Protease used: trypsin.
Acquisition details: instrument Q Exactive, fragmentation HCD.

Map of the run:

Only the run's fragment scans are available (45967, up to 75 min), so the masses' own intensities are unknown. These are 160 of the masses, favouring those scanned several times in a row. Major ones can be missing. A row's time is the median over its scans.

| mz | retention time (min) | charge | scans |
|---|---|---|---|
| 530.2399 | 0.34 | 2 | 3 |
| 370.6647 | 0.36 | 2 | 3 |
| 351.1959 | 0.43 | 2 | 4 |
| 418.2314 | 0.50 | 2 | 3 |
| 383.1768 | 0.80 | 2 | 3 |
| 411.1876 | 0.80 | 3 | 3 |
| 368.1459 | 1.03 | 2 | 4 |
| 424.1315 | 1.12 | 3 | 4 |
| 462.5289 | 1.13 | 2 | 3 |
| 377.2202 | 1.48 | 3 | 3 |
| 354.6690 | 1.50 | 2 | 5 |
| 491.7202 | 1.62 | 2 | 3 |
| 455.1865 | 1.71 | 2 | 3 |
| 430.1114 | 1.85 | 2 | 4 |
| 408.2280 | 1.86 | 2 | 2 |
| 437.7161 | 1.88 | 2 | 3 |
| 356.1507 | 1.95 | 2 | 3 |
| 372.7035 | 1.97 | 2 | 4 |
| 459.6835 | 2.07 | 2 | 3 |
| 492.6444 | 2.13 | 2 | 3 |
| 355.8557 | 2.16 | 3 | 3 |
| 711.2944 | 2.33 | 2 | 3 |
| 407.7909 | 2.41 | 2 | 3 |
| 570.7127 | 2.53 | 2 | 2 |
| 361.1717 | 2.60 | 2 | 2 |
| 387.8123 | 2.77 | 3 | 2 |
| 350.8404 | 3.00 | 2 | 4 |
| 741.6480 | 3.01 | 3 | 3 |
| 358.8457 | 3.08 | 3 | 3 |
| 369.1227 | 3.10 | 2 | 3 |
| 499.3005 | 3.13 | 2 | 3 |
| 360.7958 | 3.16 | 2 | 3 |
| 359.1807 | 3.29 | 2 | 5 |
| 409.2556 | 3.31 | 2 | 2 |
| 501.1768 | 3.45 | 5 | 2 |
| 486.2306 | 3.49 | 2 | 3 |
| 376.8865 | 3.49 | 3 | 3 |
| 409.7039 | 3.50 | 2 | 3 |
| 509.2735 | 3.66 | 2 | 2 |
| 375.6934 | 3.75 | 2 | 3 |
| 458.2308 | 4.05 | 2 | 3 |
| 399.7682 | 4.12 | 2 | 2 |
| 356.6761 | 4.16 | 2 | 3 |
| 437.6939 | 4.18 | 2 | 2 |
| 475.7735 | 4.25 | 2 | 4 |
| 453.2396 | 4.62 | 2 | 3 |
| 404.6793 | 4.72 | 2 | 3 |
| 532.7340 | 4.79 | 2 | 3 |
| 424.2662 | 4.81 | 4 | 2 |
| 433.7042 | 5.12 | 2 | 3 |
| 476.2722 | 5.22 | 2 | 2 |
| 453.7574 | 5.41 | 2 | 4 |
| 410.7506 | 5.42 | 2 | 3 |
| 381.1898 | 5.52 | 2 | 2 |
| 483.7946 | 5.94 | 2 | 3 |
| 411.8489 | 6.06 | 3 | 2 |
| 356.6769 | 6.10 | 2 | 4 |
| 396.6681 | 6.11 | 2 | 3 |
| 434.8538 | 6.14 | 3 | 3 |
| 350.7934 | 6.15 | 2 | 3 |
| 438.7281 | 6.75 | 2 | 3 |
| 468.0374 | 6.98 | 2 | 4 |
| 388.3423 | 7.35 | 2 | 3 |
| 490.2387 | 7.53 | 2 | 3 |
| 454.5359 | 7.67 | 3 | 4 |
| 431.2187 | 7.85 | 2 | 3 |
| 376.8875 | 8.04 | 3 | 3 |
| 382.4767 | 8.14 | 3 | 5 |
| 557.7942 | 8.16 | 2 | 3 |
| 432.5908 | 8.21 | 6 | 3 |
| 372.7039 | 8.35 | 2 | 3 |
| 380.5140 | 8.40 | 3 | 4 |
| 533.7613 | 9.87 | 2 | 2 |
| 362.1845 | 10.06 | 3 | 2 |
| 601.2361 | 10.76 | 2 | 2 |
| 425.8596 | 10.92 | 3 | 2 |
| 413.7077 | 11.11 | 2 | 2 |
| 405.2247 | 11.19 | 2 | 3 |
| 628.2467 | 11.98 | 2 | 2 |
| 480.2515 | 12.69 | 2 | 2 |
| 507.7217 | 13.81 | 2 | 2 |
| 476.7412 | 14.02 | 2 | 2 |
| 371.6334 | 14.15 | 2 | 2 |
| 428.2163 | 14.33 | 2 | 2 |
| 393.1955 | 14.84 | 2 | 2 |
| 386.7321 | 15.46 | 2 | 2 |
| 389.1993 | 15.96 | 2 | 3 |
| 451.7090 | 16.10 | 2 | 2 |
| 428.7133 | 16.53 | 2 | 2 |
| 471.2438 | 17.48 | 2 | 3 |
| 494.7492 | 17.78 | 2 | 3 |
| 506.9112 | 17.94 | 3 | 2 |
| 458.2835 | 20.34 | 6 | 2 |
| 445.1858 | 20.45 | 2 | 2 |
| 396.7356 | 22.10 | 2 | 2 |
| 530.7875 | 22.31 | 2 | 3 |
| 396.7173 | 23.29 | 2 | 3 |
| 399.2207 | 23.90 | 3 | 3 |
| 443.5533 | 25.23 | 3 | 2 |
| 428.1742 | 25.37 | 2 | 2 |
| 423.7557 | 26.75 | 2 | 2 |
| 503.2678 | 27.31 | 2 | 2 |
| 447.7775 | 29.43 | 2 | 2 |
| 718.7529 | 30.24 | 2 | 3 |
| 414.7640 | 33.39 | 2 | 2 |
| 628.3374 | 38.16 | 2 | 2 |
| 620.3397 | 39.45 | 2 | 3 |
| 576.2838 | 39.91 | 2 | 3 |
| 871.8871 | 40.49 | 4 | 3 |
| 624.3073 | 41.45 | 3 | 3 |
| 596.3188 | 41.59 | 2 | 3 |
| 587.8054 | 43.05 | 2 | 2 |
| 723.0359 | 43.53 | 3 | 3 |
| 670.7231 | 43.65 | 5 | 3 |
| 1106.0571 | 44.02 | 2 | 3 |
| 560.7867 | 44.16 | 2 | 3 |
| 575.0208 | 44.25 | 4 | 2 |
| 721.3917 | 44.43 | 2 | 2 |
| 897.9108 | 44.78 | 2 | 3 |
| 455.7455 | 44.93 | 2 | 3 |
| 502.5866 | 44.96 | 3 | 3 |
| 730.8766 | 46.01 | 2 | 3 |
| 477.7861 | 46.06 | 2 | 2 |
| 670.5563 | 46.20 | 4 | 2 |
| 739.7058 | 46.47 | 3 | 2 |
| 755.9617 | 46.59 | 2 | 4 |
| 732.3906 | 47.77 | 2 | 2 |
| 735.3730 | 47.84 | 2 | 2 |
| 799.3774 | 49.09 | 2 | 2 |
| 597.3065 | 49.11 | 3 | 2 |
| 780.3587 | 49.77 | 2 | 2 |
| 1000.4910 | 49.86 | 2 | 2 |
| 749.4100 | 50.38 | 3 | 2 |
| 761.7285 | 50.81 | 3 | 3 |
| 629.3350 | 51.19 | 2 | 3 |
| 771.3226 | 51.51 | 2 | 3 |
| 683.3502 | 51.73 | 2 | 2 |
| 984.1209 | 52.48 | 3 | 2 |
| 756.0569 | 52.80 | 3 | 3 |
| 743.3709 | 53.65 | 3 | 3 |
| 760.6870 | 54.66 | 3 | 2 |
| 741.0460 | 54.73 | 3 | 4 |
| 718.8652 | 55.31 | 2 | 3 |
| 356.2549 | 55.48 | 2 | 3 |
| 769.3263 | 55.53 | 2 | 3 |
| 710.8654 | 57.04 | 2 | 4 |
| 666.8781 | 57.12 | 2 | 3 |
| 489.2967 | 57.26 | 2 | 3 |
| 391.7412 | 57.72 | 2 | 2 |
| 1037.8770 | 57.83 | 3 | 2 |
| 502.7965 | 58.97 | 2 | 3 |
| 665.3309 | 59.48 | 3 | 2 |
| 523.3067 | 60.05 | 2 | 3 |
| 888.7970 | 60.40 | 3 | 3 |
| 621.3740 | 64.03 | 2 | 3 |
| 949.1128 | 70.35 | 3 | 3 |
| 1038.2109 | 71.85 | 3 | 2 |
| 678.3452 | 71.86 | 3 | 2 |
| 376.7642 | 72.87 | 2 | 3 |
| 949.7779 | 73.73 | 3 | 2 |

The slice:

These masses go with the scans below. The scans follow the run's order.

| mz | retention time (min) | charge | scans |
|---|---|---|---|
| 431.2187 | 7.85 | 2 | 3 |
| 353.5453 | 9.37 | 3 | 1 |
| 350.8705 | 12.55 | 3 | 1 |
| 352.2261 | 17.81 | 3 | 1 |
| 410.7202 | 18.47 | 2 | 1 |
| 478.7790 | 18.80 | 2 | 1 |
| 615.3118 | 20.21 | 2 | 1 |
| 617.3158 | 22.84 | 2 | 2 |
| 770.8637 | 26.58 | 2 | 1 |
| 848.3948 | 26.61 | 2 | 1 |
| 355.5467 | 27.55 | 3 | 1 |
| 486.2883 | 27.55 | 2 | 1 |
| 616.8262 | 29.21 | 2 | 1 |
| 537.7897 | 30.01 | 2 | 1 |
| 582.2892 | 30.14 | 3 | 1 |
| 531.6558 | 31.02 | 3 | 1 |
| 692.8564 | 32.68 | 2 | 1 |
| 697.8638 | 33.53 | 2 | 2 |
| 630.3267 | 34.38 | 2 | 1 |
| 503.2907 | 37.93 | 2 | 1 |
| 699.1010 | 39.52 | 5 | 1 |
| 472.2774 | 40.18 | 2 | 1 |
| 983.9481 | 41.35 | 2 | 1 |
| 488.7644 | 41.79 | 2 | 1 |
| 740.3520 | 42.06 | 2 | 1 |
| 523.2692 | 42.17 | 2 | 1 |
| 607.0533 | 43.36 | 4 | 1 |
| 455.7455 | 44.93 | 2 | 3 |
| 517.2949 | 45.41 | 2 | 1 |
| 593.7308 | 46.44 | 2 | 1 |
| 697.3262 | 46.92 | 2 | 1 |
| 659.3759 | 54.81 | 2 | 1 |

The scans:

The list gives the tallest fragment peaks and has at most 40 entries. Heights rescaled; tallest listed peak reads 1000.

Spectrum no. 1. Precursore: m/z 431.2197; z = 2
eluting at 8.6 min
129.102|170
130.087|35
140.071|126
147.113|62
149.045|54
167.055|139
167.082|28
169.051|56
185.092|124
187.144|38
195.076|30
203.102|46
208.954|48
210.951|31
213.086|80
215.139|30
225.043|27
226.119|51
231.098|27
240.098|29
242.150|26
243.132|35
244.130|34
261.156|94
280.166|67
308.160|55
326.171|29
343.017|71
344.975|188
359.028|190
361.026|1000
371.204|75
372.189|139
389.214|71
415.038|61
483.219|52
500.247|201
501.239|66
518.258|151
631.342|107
Interpreted peaks: y1 +K = 147.113; y2 +N = 261.156; y3 +Q = 389.214; y4 +Q[+0.9840] = 518.258; y5 +L = 631.342; b2 +ET = 231.098; y1-H2O = 129.102; y1-NH3 = 130.087; y2-NH3 = 244.130; y3-H2O = 371.204; y3-NH3 = 372.189; y4-H2O = 500.247; b2-H2O = 213.086; b3-H2O = 326.171; a2 = 203.102
Call: ETLQ[+0.9840]QNK
Assignment confidence: 0.99

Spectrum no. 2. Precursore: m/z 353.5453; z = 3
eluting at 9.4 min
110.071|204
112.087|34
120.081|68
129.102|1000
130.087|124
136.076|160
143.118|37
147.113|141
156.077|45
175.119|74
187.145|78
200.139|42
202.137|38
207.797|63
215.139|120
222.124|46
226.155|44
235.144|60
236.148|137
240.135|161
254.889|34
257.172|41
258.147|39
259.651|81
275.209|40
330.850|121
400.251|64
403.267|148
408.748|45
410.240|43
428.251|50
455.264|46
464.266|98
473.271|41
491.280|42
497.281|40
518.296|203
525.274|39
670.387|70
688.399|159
Interpreted peaks: y1 +R = 175.119; y4 +LTE = 518.296; y4^2+ = 259.651; y6 +GI = 688.399; b2 +KE = 258.147; b4 +IG = 428.251; y6-H2O = 670.387; b2-H2O = 240.135; b4-H2O = 410.240; immonium R-NH3 = 112.087
Call: KEIGILTER
Assignment confidence: 0.85

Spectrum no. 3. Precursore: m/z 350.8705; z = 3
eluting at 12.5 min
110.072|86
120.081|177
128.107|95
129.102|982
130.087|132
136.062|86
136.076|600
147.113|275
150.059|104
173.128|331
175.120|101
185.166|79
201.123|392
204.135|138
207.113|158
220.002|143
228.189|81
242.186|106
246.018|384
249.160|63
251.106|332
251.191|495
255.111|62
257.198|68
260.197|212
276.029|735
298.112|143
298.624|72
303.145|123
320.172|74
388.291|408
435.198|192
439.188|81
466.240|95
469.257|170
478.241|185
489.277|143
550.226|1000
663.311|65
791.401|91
Interpreted peaks: y1 +K = 147.113; y3 +IK = 388.291; y4^2+ +I = 251.191; b4 = 550.226; b5 +I = 663.311; y1-H2O = 129.102; y1-NH3 = 130.087; y2-H2O = 257.198; b2-NH3 = 255.111; int RDY = 435.198; immonium Y = 136.076
Call: N[+0.9840]RDYIIKK
Assignment confidence: 0.60

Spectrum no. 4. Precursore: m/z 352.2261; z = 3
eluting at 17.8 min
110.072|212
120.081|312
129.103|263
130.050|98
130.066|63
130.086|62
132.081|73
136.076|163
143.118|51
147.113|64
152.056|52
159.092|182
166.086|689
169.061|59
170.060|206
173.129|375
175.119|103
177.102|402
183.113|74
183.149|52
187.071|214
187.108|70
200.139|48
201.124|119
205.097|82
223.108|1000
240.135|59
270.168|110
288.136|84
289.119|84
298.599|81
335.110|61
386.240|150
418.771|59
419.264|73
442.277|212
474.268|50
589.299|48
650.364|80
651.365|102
Interpreted peaks: y1 +K = 147.113; y4 +PAA = 386.240; b2 +SL = 201.124; b8^2+ = 419.264; y1-H2O = 129.103; y1-NH3 = 130.086; y2-H2O = 200.139; b2-H2O = 183.113; a2 = 173.129
Call: SLQVLKPAAK
Assignment confidence: 0.90

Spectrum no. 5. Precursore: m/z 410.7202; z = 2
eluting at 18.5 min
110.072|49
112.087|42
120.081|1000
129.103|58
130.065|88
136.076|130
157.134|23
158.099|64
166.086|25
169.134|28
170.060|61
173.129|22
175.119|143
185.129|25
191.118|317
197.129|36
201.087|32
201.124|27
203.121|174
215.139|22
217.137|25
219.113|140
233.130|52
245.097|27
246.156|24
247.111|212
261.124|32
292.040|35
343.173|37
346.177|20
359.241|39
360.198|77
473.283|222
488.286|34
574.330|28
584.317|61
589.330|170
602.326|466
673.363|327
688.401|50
Interpreted peaks: y1 +R = 175.119; y2 +A = 246.156; y3 +N = 360.198; y4 +L = 473.283; y5 +E = 602.326; y6 +A = 673.363; b2 +FA = 219.113; y3-NH3 = 343.173; y5-H2O = 584.317; a2 = 191.118; int AE = 201.087; immonium R-NH3 = 112.087; immonium F = 120.081
Call: FAELNAR
Assignment confidence: 0.99

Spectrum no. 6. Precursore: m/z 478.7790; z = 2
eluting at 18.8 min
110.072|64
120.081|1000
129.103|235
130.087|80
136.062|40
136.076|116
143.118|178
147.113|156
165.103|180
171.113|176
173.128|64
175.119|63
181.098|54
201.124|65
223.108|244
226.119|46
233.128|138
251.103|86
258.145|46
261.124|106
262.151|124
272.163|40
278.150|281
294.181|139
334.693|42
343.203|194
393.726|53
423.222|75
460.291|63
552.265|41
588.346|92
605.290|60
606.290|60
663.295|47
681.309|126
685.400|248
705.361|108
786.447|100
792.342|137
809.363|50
Interpreted peaks: y1 +R = 175.119; y4 +TLA = 460.291; y5 +Q = 588.346; y6 +P = 685.400; y6^2+ = 343.203; y7 +T = 786.447; y7^2+ = 393.726; b2 +AV = 171.113; b3 +T = 272.163; y6-NH3^2+ = 334.693; a2 = 143.118
Call: AVTPQTLAR
Assignment confidence: 0.99

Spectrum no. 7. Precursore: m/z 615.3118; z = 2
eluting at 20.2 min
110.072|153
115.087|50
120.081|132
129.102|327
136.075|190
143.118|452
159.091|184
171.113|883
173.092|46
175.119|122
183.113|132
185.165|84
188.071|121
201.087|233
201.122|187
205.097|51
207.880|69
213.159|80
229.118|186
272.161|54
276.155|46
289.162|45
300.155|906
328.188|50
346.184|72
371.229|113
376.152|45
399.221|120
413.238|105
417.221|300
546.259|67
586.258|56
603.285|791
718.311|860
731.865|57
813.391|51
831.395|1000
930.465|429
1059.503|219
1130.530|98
Interpreted peaks: y1 +R = 175.119; y2 +N = 289.162; y3 +G = 346.184; y4 +A = 417.221; y5 +E = 546.259; y6 +G = 603.285; y7 +D = 718.311; y8 +L = 831.395; y9 +V = 930.465; y10 +E = 1059.503; b2 +VA = 171.113; b3 +E = 300.155; b4 +V = 399.221; b8 = 813.391; y6-NH3 = 586.258; a2 = 143.118; a3 = 272.161; a4 = 371.229; int AE-CO = 173.092; int VL-CO = 185.165; int AE = 201.087; int EV-CO = 201.122; int VL = 213.159; int EV = 229.118; int VLD = 328.188; int AEVL = 413.238
Call: VAEVLDGEAGNR
Assignment confidence: 0.99

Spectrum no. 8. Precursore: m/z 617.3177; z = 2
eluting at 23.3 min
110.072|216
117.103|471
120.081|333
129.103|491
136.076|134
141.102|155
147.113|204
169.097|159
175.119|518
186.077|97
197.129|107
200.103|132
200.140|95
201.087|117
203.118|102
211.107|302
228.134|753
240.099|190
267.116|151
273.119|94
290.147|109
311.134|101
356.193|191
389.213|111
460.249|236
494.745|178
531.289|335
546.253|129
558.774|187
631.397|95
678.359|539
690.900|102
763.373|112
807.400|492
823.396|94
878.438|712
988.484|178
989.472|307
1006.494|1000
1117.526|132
Interpreted peaks: y1 +R = 175.119; y2 +D = 290.147; y3 +V = 389.213; y4 +A = 460.249; y5 +A = 531.289; y6 +F = 678.359; y7 +E = 807.400; y8 +A = 878.438; y9 +Q = 1006.494; b2 +VQ = 228.134; b3 +Q = 356.193; y2-NH3 = 273.119; y9-H2O = 988.484; y9-NH3 = 989.472; y9-H2O^2+ = 494.745; y10-NH3 = 1117.526; y10-H2O^2+ = 558.774; b2-NH3 = 211.107; a2 = 200.140; int QA = 200.103; int AE = 201.087; immonium F = 120.081
Call: VQQAEFAAVDR
Assignment confidence: 0.99

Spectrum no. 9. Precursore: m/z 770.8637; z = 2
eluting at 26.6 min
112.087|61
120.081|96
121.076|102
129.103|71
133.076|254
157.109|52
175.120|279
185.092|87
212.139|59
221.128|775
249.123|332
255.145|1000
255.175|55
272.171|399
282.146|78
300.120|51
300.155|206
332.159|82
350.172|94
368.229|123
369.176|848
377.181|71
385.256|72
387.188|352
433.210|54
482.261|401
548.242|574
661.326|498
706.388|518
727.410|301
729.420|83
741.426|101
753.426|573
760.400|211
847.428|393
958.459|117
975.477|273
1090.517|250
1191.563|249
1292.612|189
Interpreted peaks: y1 +R = 175.120; y3 +SD = 377.181; y5 +GN = 548.242; y6 +I = 661.326; y7 +V = 760.400; y8 +S = 847.428; y9 +Q = 975.477; y10 +D = 1090.517; y11 +T = 1191.563; y12 +T = 1292.612; b2 +TF = 249.123; b3 +T = 350.172; y1-H2O = 157.109; y9-NH3 = 958.459; b3-H2O = 332.159; b4-H2O = 433.210; a2 = 221.128; immonium R-NH3 = 112.087; immonium F = 120.081
Call: TFTTDQSVIGNSDR
Assignment confidence: 0.99

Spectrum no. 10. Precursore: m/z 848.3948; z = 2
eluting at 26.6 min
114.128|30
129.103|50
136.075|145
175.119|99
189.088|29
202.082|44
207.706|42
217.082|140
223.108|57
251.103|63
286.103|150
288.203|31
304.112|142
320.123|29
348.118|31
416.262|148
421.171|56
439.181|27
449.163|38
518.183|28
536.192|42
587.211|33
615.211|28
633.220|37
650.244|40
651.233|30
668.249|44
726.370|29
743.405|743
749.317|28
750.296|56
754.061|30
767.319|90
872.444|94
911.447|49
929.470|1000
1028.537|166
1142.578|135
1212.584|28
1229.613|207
Interpreted peaks: y1 +R = 175.119; y2 +L = 288.203; y4 +GA = 416.262; y7 +PTE = 743.405; y8 +E = 872.444; y9 +G = 929.470; y10 +V = 1028.537; y11 +N = 1142.578; y12 +S = 1229.613; b2 +TD = 217.082; b3 +S = 304.112; b6 +YSN = 668.249; b7 +V = 767.319; y12-NH3 = 1212.584; b3-H2O = 286.103; b4-H2O = 449.163; b6-H2O = 650.244; b7-H2O = 749.317; b7-NH3 = 750.296; a2 = 189.088; int SN = 202.082; int SY-CO = 223.108; int SY = 251.103; immonium Y = 136.075
Call: TDSYSNVGEPTEGALR
Assignment confidence: 0.99

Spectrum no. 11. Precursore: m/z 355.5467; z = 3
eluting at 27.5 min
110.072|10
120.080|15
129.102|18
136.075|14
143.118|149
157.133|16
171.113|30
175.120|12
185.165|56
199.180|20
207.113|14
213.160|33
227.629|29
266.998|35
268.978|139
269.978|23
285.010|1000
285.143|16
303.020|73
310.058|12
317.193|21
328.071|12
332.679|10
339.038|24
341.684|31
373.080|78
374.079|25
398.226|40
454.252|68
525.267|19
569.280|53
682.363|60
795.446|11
Interpreted peaks: y1 +R = 175.120; y3 +AA = 317.193; y4 +H = 454.252; y4^2+ = 227.629; y5 +D = 569.280; y5^2+ = 285.143; y6 +L = 682.363; y6^2+ = 341.684; y7 +L = 795.446; y7^2+ = 398.226; b2 +GI = 171.113; y6-H2O^2+ = 332.679; a2 = 143.118; immonium H = 110.072
Call: GIVLLDHAAR
Assignment confidence: 0.99

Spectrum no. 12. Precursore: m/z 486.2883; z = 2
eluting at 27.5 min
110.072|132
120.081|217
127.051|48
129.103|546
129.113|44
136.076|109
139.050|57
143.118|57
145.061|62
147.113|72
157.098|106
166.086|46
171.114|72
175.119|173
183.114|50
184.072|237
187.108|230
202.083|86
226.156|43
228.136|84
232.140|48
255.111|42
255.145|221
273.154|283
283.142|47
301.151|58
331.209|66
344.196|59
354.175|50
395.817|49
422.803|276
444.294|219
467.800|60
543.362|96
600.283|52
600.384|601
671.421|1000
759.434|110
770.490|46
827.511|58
Interpreted peaks: y1 +R = 175.119; y2 +G = 232.140; y3 +V = 331.209; y4 +I = 444.294; y5 +V = 543.362; y6 +G = 600.384; y7 +A = 671.421; y8 +V = 770.490; y9 +G = 827.511; b2 +GS = 145.061; b3 +G = 202.083; b4 +V = 301.151; b2-H2O = 127.051; b3-H2O = 184.072; b4-H2O = 283.142; b5-H2O = 354.175; a4 = 273.154; int GV-CO = 129.103; int VA-CO = 143.118; int GV = 157.098; int VA = 171.114; int GVA = 228.136; immonium R = 129.113
Call: GSGVAGVIVGR
Assignment confidence: 0.99

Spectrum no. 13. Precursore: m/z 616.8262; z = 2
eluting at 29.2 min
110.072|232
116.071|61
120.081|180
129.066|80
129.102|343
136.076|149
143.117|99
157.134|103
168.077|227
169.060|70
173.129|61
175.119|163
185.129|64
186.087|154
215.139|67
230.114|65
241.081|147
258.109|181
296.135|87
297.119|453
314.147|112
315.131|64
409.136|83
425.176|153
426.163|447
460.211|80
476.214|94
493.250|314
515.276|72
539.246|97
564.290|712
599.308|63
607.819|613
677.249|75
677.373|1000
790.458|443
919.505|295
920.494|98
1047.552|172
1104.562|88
Interpreted peaks: y1 +R = 175.119; y4 +GNF = 493.250; y5 +A = 564.290; y6 +I = 677.373; y7 +I = 790.458; y8 +E = 919.505; y9 +Q = 1047.552; b2 +QG = 186.087; b3 +Q = 314.147; y9-H2O^2+ = 515.276; b2-H2O = 168.077; b2-NH3 = 169.060; b3-H2O = 296.135; b3-NH3 = 297.119; b4-H2O = 425.176; b4-NH3 = 426.163; b5-NH3 = 539.246; parent-H2O^2+ = 607.819; int AG = 129.066; int IA-CO = 157.134; int IA = 185.129; int QE-CO = 230.114; int QE = 258.109; int GQE = 315.131; immonium F = 120.081
Call: QGQEIIAGNFR
Assignment confidence: 0.99

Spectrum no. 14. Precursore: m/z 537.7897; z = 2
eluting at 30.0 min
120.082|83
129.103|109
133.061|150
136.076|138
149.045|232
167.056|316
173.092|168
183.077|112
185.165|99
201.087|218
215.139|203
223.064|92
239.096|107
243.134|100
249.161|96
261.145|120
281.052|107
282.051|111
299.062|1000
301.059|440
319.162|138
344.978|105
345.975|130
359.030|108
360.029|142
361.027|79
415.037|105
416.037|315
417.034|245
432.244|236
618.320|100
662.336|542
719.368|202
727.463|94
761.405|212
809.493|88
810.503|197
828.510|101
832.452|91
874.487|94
Interpreted peaks: y3 +GDK = 319.162; y4 +L = 432.244; y6 +TE = 662.336; y7 +V = 761.405; y8 +L = 874.487; b2 +EA = 201.087; y1-H2O = 129.103; b2-H2O = 183.077; a2 = 173.092
Call: EALVTELGDK
Assignment confidence: 0.95

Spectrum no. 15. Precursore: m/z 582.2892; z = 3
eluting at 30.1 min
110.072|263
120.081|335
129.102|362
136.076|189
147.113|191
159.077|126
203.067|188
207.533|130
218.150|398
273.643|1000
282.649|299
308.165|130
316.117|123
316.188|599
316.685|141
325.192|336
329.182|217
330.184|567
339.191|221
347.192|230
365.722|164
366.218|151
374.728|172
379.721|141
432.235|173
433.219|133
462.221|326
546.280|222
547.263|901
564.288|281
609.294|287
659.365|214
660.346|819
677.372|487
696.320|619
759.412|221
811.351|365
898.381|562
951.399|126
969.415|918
Interpreted peaks: y1 +K = 147.113; y2 +A = 218.150; y3 +E = 347.192; y4 +D = 462.221; y5 +F = 609.294; y6 +S = 696.320; y7 +D = 811.351; y8 +S = 898.381; y9 +A = 969.415; b5 = 564.288; b5^2+ = 282.649; b6 +L = 677.372; b6^2+ = 339.191; y1-H2O = 129.102; y3-H2O = 329.182; y9-H2O = 951.399; b4-H2O = 432.235; b4-NH3 = 433.219; b5-H2O = 546.280; b5-NH3 = 547.263; b5-H2O^2+ = 273.643; b6-H2O = 659.365; b6-NH3 = 660.346; b6-H2O^2+ = 330.184; b7-NH3 = 759.412; b7-H2O^2+ = 379.721; int AS = 159.077; int SD = 203.067; int DEA = 316.117; immonium H = 110.072; immonium F = 120.081
Call: QALHNLVASDSFDEAK
Assignment confidence: 0.99

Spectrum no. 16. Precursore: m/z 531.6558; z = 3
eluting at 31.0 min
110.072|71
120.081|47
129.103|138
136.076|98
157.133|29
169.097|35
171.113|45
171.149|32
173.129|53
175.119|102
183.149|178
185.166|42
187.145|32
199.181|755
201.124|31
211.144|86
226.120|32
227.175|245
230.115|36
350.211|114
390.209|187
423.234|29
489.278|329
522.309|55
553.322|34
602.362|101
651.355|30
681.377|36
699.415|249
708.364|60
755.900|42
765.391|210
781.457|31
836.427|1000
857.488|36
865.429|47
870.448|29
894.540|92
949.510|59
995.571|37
Interpreted peaks: y1 +R = 175.119; y4 +GAS = 390.209; y5 +V = 489.278; y6 +I = 602.362; y7 +P = 699.415; y7^2+ = 350.211; y9 +SA = 857.488; b2 +LL = 227.175; b9 = 894.540; a2 = 199.181; int PA = 169.097; int AV = 171.113; int PI-CO = 183.149; int PI = 211.144
Call: LLNKPAVSAPIVGASR
Assignment confidence: 0.90

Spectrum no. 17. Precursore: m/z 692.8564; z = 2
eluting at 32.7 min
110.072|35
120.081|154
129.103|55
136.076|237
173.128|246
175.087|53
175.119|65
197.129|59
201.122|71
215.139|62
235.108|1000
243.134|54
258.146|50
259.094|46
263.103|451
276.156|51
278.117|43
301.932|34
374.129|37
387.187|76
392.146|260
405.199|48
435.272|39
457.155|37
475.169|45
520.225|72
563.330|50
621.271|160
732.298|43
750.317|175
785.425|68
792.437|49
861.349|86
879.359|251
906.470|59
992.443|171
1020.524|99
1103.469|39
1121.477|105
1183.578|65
Interpreted peaks: y1 +R = 175.119; y3 +FI = 435.272; y4 +Q = 563.330; y6 +TQ = 792.437; y7 +N = 906.470; y8 +N = 1020.524; y9 +Y = 1183.578; b2 +SI = 201.122; a2 = 173.128; immonium F = 120.081; immonium Y = 136.076
Call: SIYNNTQQFIR via the M+1 peak
Assignment confidence: 0.95

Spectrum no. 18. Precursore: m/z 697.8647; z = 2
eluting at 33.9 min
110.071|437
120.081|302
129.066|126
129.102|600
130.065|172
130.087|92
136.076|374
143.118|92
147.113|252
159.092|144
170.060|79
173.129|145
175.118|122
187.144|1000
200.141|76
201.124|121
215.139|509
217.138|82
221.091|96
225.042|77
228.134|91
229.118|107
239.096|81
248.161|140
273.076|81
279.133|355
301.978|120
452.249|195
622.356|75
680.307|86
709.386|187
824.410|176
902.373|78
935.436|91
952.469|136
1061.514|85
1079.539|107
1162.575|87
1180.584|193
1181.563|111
Interpreted peaks: no ion series assigned
Call: no reliable match

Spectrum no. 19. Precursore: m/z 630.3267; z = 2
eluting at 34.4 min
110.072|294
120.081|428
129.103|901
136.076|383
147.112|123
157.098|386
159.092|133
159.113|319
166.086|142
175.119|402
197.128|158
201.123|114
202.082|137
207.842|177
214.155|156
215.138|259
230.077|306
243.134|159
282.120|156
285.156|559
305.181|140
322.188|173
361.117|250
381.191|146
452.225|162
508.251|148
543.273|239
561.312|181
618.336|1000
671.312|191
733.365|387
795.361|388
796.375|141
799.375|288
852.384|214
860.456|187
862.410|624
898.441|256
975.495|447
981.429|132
Interpreted peaks: y1 +R = 175.119; y2 +F = 322.188; y5 +PAA = 561.312; y6 +G = 618.336; y7 +D = 733.365; y8 +E = 862.410; y9 +L = 975.495; b2 +GV = 157.098; b3 +Q = 285.156; y10-H2O^2+ = 543.273; a2 = 129.103; int LE-CO = 215.138; int LE = 243.134; immonium F = 120.081
Call: GVQLEDGPAAFR
Assignment confidence: 0.99

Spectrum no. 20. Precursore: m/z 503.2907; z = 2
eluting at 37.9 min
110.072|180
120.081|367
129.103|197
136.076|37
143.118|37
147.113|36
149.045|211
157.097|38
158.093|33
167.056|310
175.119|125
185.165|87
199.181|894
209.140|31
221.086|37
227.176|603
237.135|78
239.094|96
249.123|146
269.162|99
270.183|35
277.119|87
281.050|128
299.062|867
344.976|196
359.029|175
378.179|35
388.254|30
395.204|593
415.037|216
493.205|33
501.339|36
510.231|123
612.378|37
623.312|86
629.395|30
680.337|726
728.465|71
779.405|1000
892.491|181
Interpreted peaks: y1 +R = 175.119; y3 +GY = 395.204; y4 +D = 510.231; y5 +L = 623.312; y6 +G = 680.337; y7 +V = 779.405; y8 +L = 892.491; b2 +IL = 227.176; y1-NH3 = 158.093; y3-NH3 = 378.179; y4-NH3 = 493.205; a2 = 199.181; int VG-CO = 129.103; int VG = 157.097; int LVG = 270.183; immonium Y = 136.076
Call: ILVGLDGYR
Assignment confidence: 0.99

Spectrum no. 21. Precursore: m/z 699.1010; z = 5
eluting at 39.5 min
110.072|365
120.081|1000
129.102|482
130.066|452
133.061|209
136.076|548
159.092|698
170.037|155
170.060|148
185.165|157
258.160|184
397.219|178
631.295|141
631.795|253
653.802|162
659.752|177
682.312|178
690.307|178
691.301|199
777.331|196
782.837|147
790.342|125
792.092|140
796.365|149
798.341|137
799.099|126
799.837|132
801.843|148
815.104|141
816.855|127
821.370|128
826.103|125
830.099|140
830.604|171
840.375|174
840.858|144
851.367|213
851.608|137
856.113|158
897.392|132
Interpreted peaks: no ion series assigned
Call: none found

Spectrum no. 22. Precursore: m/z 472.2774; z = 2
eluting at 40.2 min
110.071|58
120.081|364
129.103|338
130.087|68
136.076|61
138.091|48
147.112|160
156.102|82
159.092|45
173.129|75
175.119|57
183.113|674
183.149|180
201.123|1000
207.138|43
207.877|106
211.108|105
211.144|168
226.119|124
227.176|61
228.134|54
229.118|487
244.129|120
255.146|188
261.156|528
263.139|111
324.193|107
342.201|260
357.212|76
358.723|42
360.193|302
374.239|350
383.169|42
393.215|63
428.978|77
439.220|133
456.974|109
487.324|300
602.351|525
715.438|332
Interpreted peaks: y1 +K = 147.112; y2 +N = 261.156; y3 +L = 374.239; y4 +I = 487.324; y5 +D = 602.351; y6 +L = 715.438; b2 +EV = 229.118; b3 +L = 342.201; y1-H2O = 129.103; y1-NH3 = 130.087; y2-NH3 = 244.129; y3-NH3 = 357.212; b2-H2O = 211.108; b3-H2O = 324.193; b4-H2O = 439.220; a2 = 201.123; int IL = 227.176; int LN = 228.134
Call: EVLDILNK
Assignment confidence: 0.99

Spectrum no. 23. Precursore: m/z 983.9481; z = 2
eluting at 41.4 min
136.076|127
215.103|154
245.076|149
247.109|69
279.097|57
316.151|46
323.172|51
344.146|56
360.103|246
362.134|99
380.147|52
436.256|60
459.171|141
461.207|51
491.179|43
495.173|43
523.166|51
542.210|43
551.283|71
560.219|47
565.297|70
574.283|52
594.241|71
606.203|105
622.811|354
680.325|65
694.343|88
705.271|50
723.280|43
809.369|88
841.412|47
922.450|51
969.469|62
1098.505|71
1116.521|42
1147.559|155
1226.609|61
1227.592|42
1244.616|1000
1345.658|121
Interpreted peaks: y4 = 551.283; y5 +E = 680.325; y6 +E = 809.369; y7 +I = 922.450; y9 +PQ = 1147.559; y9^2+ = 574.283; y10 +P = 1244.616; y10^2+ = 622.811; y11 +T = 1345.658; b2 +VD = 215.103; b3 +E = 344.146; b4 +D = 459.171; b6 +YT = 723.280; y10-H2O = 1226.609; y10-NH3 = 1227.592; b6-H2O = 705.271; a3 = 316.151; int DE = 245.076; int DY = 279.097; int PPQ = 323.172; int DED = 360.103; int DYT-H2O = 362.134; int DYT = 380.147; int PPQI = 436.256; int DEDY = 523.166; int PPQIE = 565.297; int PPQIEE = 694.343; immonium Y = 136.076
Call: VDEDYTPPQIEEFQEK
Assignment confidence: 0.99

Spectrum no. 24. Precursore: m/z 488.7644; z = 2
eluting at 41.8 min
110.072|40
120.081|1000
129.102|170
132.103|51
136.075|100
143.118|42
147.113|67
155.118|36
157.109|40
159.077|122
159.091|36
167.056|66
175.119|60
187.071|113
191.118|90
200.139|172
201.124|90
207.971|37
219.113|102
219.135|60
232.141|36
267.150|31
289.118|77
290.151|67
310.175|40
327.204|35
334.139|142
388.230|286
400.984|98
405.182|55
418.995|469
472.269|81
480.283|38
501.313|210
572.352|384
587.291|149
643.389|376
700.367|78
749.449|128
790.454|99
Interpreted peaks: y1 +R = 175.119; y2 +G = 232.141; y4 +GV = 388.230; y5 +L = 501.313; y6 +A = 572.352; y7 +A = 643.389; y8 +F = 790.454; b2 +DA = 187.071; b3 +F = 334.139; b4 +A = 405.182; y1-H2O = 157.109; a2 = 159.077; int AF-CO = 191.118; int AF = 219.113; int AFA = 290.151; int LGVG = 327.204; immonium F = 120.081
Call: DAFAALGVGR
Assignment confidence: 0.99

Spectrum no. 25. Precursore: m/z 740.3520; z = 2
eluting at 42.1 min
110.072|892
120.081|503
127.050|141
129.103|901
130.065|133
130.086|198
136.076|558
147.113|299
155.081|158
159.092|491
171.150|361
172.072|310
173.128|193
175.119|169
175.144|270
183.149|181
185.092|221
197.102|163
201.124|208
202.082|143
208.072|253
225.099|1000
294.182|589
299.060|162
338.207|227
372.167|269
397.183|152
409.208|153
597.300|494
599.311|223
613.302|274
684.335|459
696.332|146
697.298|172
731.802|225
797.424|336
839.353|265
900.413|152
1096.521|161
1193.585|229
Interpreted peaks: y1 +K = 147.113; y2 +F = 294.182; y3 +D = 409.208; y5 +GF = 613.302; y6 +A = 684.335; y7 +L = 797.424; y11 = 1193.585; y11^2+ = 597.300; b2 +GN = 172.072; y1-H2O = 129.103; y1-NH3 = 130.086; int PGNQ = 397.183; immonium F = 120.081
Call: GNDPGNQLAGFDFK
Assignment confidence: 0.99

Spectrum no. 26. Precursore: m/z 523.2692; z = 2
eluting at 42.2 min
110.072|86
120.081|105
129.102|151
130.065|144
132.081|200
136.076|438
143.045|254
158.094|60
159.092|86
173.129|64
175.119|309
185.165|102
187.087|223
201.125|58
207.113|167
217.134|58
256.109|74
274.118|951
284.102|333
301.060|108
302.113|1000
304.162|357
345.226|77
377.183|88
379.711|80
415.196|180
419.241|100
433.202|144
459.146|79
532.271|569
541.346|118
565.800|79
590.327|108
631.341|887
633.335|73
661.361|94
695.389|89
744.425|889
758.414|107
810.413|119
Interpreted peaks: y1 +R = 175.119; y2 +E = 304.162; y3 +E = 433.202; y4 +V = 532.271; y5 +V = 631.341; y6 +L = 744.425; b2 +DW = 302.113; b3 +L = 415.196; y1-NH3 = 158.094; b2-H2O = 284.102; a2 = 274.118; immonium W = 159.092
Call: DWLVVEER
Assignment confidence: 0.99

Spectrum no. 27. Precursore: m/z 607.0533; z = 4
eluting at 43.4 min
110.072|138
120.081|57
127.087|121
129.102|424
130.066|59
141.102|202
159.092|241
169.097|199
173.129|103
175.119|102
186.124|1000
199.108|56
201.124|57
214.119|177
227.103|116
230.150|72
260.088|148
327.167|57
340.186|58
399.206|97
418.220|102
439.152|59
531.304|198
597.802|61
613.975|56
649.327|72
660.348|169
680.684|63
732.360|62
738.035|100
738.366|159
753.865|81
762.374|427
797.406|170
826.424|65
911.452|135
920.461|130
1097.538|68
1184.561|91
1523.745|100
Interpreted peaks: y1 +R = 175.119; y3 +GW = 418.220; y4 +L = 531.304; y5 +E = 660.348; y6 +H = 797.406; y6^2+ = 399.206; y7 +N = 911.452; y8 +W = 1097.538; y9 +S = 1184.561; y10^2+ +L = 649.327; y12 +PE = 1523.745; y12^2+ = 762.374; y13^2+ +K = 826.424; y15^2+ +ST = 920.461; y15^3+ = 613.975; y17^3+ +SL = 680.684; y19^3+ +GD = 738.035; b2 +NV = 214.119; y12-NH3^2+ = 753.865; a2 = 186.124; int SL-CO = 173.129; int PE-CO = 199.108; int SL = 201.124; int PE = 227.103; int TK = 230.150; int GDS = 260.088; int PEL = 340.186; immonium H = 110.072; immonium W = 159.092; y19^3+ isotope = 738.366
Call: NVGDSLSTKPELSWNHELGWR
Assignment confidence: 0.80
Close rivals: NVGDSISTKPELSWNHELGWR (confidence 0.20)
The I/L forms fit the peaks equally well.

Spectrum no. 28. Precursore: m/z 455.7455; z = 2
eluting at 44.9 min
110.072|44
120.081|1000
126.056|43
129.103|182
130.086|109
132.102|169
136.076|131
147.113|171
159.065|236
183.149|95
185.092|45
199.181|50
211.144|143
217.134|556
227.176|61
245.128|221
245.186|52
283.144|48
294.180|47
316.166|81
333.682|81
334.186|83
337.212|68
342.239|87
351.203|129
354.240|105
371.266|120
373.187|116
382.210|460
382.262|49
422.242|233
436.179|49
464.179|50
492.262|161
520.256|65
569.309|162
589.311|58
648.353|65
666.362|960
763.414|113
Interpreted peaks: y1 +K = 147.113; y2 +F = 294.180; y3 +G = 351.203; y4 +A = 422.242; y5 +F = 569.309; y6 +P = 666.362; y6^2+ = 333.682; y7 +P = 763.414; y7^2+ = 382.210; b2 +FP = 245.128; y1-H2O = 129.103; y1-NH3 = 130.086; a2 = 217.134; int PFA = 316.166; int PFAG = 373.187; int PFAGF = 520.256; immonium F = 120.081
Call: FPPFAGFK
Assignment confidence: 0.99

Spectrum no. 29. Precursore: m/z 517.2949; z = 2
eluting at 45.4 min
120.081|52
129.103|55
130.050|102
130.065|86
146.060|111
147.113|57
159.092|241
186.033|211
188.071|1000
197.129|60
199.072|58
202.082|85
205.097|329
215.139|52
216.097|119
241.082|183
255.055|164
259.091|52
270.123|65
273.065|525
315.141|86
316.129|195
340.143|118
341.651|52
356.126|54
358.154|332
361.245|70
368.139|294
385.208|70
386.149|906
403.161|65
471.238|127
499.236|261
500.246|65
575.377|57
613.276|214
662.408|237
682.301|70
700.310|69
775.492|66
Interpreted peaks: y1 +K = 147.113; y3 +TI = 361.245; y5 +TL = 575.377; y6 +S = 662.408; y7 +I = 775.492; b1 +[+42.0106]-S = 130.050; b2 +E = 259.091; y1-H2O = 129.103; b2-H2O = 241.082
Call: [+42.0106]-SEISTLTIK
Assignment confidence: 0.90

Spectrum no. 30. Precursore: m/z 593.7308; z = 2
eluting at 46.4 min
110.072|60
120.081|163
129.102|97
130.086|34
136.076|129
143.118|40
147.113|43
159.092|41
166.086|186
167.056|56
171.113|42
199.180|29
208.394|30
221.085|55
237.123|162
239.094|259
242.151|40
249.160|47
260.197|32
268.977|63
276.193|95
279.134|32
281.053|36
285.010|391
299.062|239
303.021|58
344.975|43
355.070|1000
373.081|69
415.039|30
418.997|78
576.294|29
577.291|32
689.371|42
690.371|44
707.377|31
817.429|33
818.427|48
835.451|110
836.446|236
Interpreted peaks: no ion series assigned
Call: no confident match

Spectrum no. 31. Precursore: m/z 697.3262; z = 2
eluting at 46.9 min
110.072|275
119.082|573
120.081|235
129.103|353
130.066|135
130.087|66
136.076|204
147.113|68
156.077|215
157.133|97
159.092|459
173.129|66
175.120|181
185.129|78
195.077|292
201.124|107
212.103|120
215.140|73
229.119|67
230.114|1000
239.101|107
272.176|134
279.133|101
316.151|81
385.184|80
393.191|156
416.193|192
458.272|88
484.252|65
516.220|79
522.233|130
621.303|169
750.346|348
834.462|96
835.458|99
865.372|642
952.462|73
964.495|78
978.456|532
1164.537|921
Interpreted peaks: y1 +R = 175.120; y3 +SM = 393.191; y4 +E = 522.233; y5 +V = 621.303; y6 +E = 750.346; y7 +D = 865.372; y8 +L = 978.456; y9 +W = 1164.537; b2 +TQ = 230.114; b3 +W = 416.193; b2-H2O = 212.103; int LD-CO = 201.124; int LD = 229.119; int VES = 316.151; immonium W = 159.092
Call: TQWLDEVESMR
Assignment confidence: 0.99

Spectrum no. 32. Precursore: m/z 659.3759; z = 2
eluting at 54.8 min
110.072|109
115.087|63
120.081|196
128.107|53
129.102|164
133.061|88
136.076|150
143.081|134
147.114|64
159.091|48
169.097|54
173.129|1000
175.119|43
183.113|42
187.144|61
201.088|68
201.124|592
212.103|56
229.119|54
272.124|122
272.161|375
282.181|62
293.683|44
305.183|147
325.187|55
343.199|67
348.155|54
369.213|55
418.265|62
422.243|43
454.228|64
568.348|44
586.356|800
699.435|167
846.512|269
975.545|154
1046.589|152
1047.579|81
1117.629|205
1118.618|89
Interpreted peaks: y1 +K = 147.114; y3 +SA = 305.183; y4 +L = 418.265; y6 +PA = 586.356; y6^2+ = 293.683; y7 +L = 699.435; y8 +F = 846.512; y9 +E = 975.545; y10 +A = 1046.589; y11 +A = 1117.629; b2 +SI = 201.124; b3 +A = 272.161; b4 +A = 343.199; y1-H2O = 129.102; y6-H2O = 568.348; b2-H2O = 183.113; b4-H2O = 325.187; b5-H2O = 454.228; a2 = 173.129; int AA-CO = 115.087; int AA = 143.081; int PA = 169.097; int AE = 201.088; int AAE = 272.124; int LPA = 282.181; int AEF = 348.155; int PALS = 369.213; immonium F = 120.081
Call: SIAAEFLPALSAK
Assignment confidence: 0.99

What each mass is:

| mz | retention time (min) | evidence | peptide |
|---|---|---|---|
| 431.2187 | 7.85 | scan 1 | ETLQ[+0.9840]QNK |
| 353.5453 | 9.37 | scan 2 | KEIGILTER |
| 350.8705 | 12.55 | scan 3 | N[+0.9840]RDYIIKK (uncertain) |
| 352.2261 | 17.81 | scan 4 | SLQVLKPAAK |
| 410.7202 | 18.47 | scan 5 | FAELNAR |
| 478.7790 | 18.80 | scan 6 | AVTPQTLAR |
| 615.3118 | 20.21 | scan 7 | VAEVLDGEAGNR |
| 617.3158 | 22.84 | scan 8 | VQQAEFAAVDR |
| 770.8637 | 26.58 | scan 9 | TFTTDQSVIGNSDR |
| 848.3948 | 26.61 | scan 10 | TDSYSNVGEPTEGALR |
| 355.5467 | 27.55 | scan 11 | GIVLLDHAAR |
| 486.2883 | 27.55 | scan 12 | GSGVAGVIVGR |
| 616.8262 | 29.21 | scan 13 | QGQEIIAGNFR |
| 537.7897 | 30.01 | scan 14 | EALVTELGDK |
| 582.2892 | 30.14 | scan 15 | QALHNLVASDSFDEAK |
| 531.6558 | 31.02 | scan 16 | LLNKPAVSAPIVGASR |
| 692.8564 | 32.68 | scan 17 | SIYNNTQQFIR via the M+1 peak |
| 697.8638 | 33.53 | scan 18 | unassigned |
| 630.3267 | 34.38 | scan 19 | GVQLEDGPAAFR |
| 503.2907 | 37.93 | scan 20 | ILVGLDGYR |
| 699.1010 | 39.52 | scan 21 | unassigned |
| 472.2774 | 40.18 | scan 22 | EVLDILNK |
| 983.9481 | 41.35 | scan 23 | VDEDYTPPQIEEFQEK |
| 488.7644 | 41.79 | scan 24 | DAFAALGVGR |
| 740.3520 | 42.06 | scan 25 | GNDPGNQLAGFDFK |
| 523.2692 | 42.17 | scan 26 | DWLVVEER |
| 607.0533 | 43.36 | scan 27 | NVGDSLSTKPELSWNHELGWR (I or L uncertain) |
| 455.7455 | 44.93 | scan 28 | FPPFAGFK |
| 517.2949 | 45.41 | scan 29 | [+42.0106]-SEISTLTIK |
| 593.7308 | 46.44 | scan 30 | unassigned |
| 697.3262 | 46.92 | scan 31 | TQWLDEVESMR |
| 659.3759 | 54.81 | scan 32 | SIAAEFLPALSAK |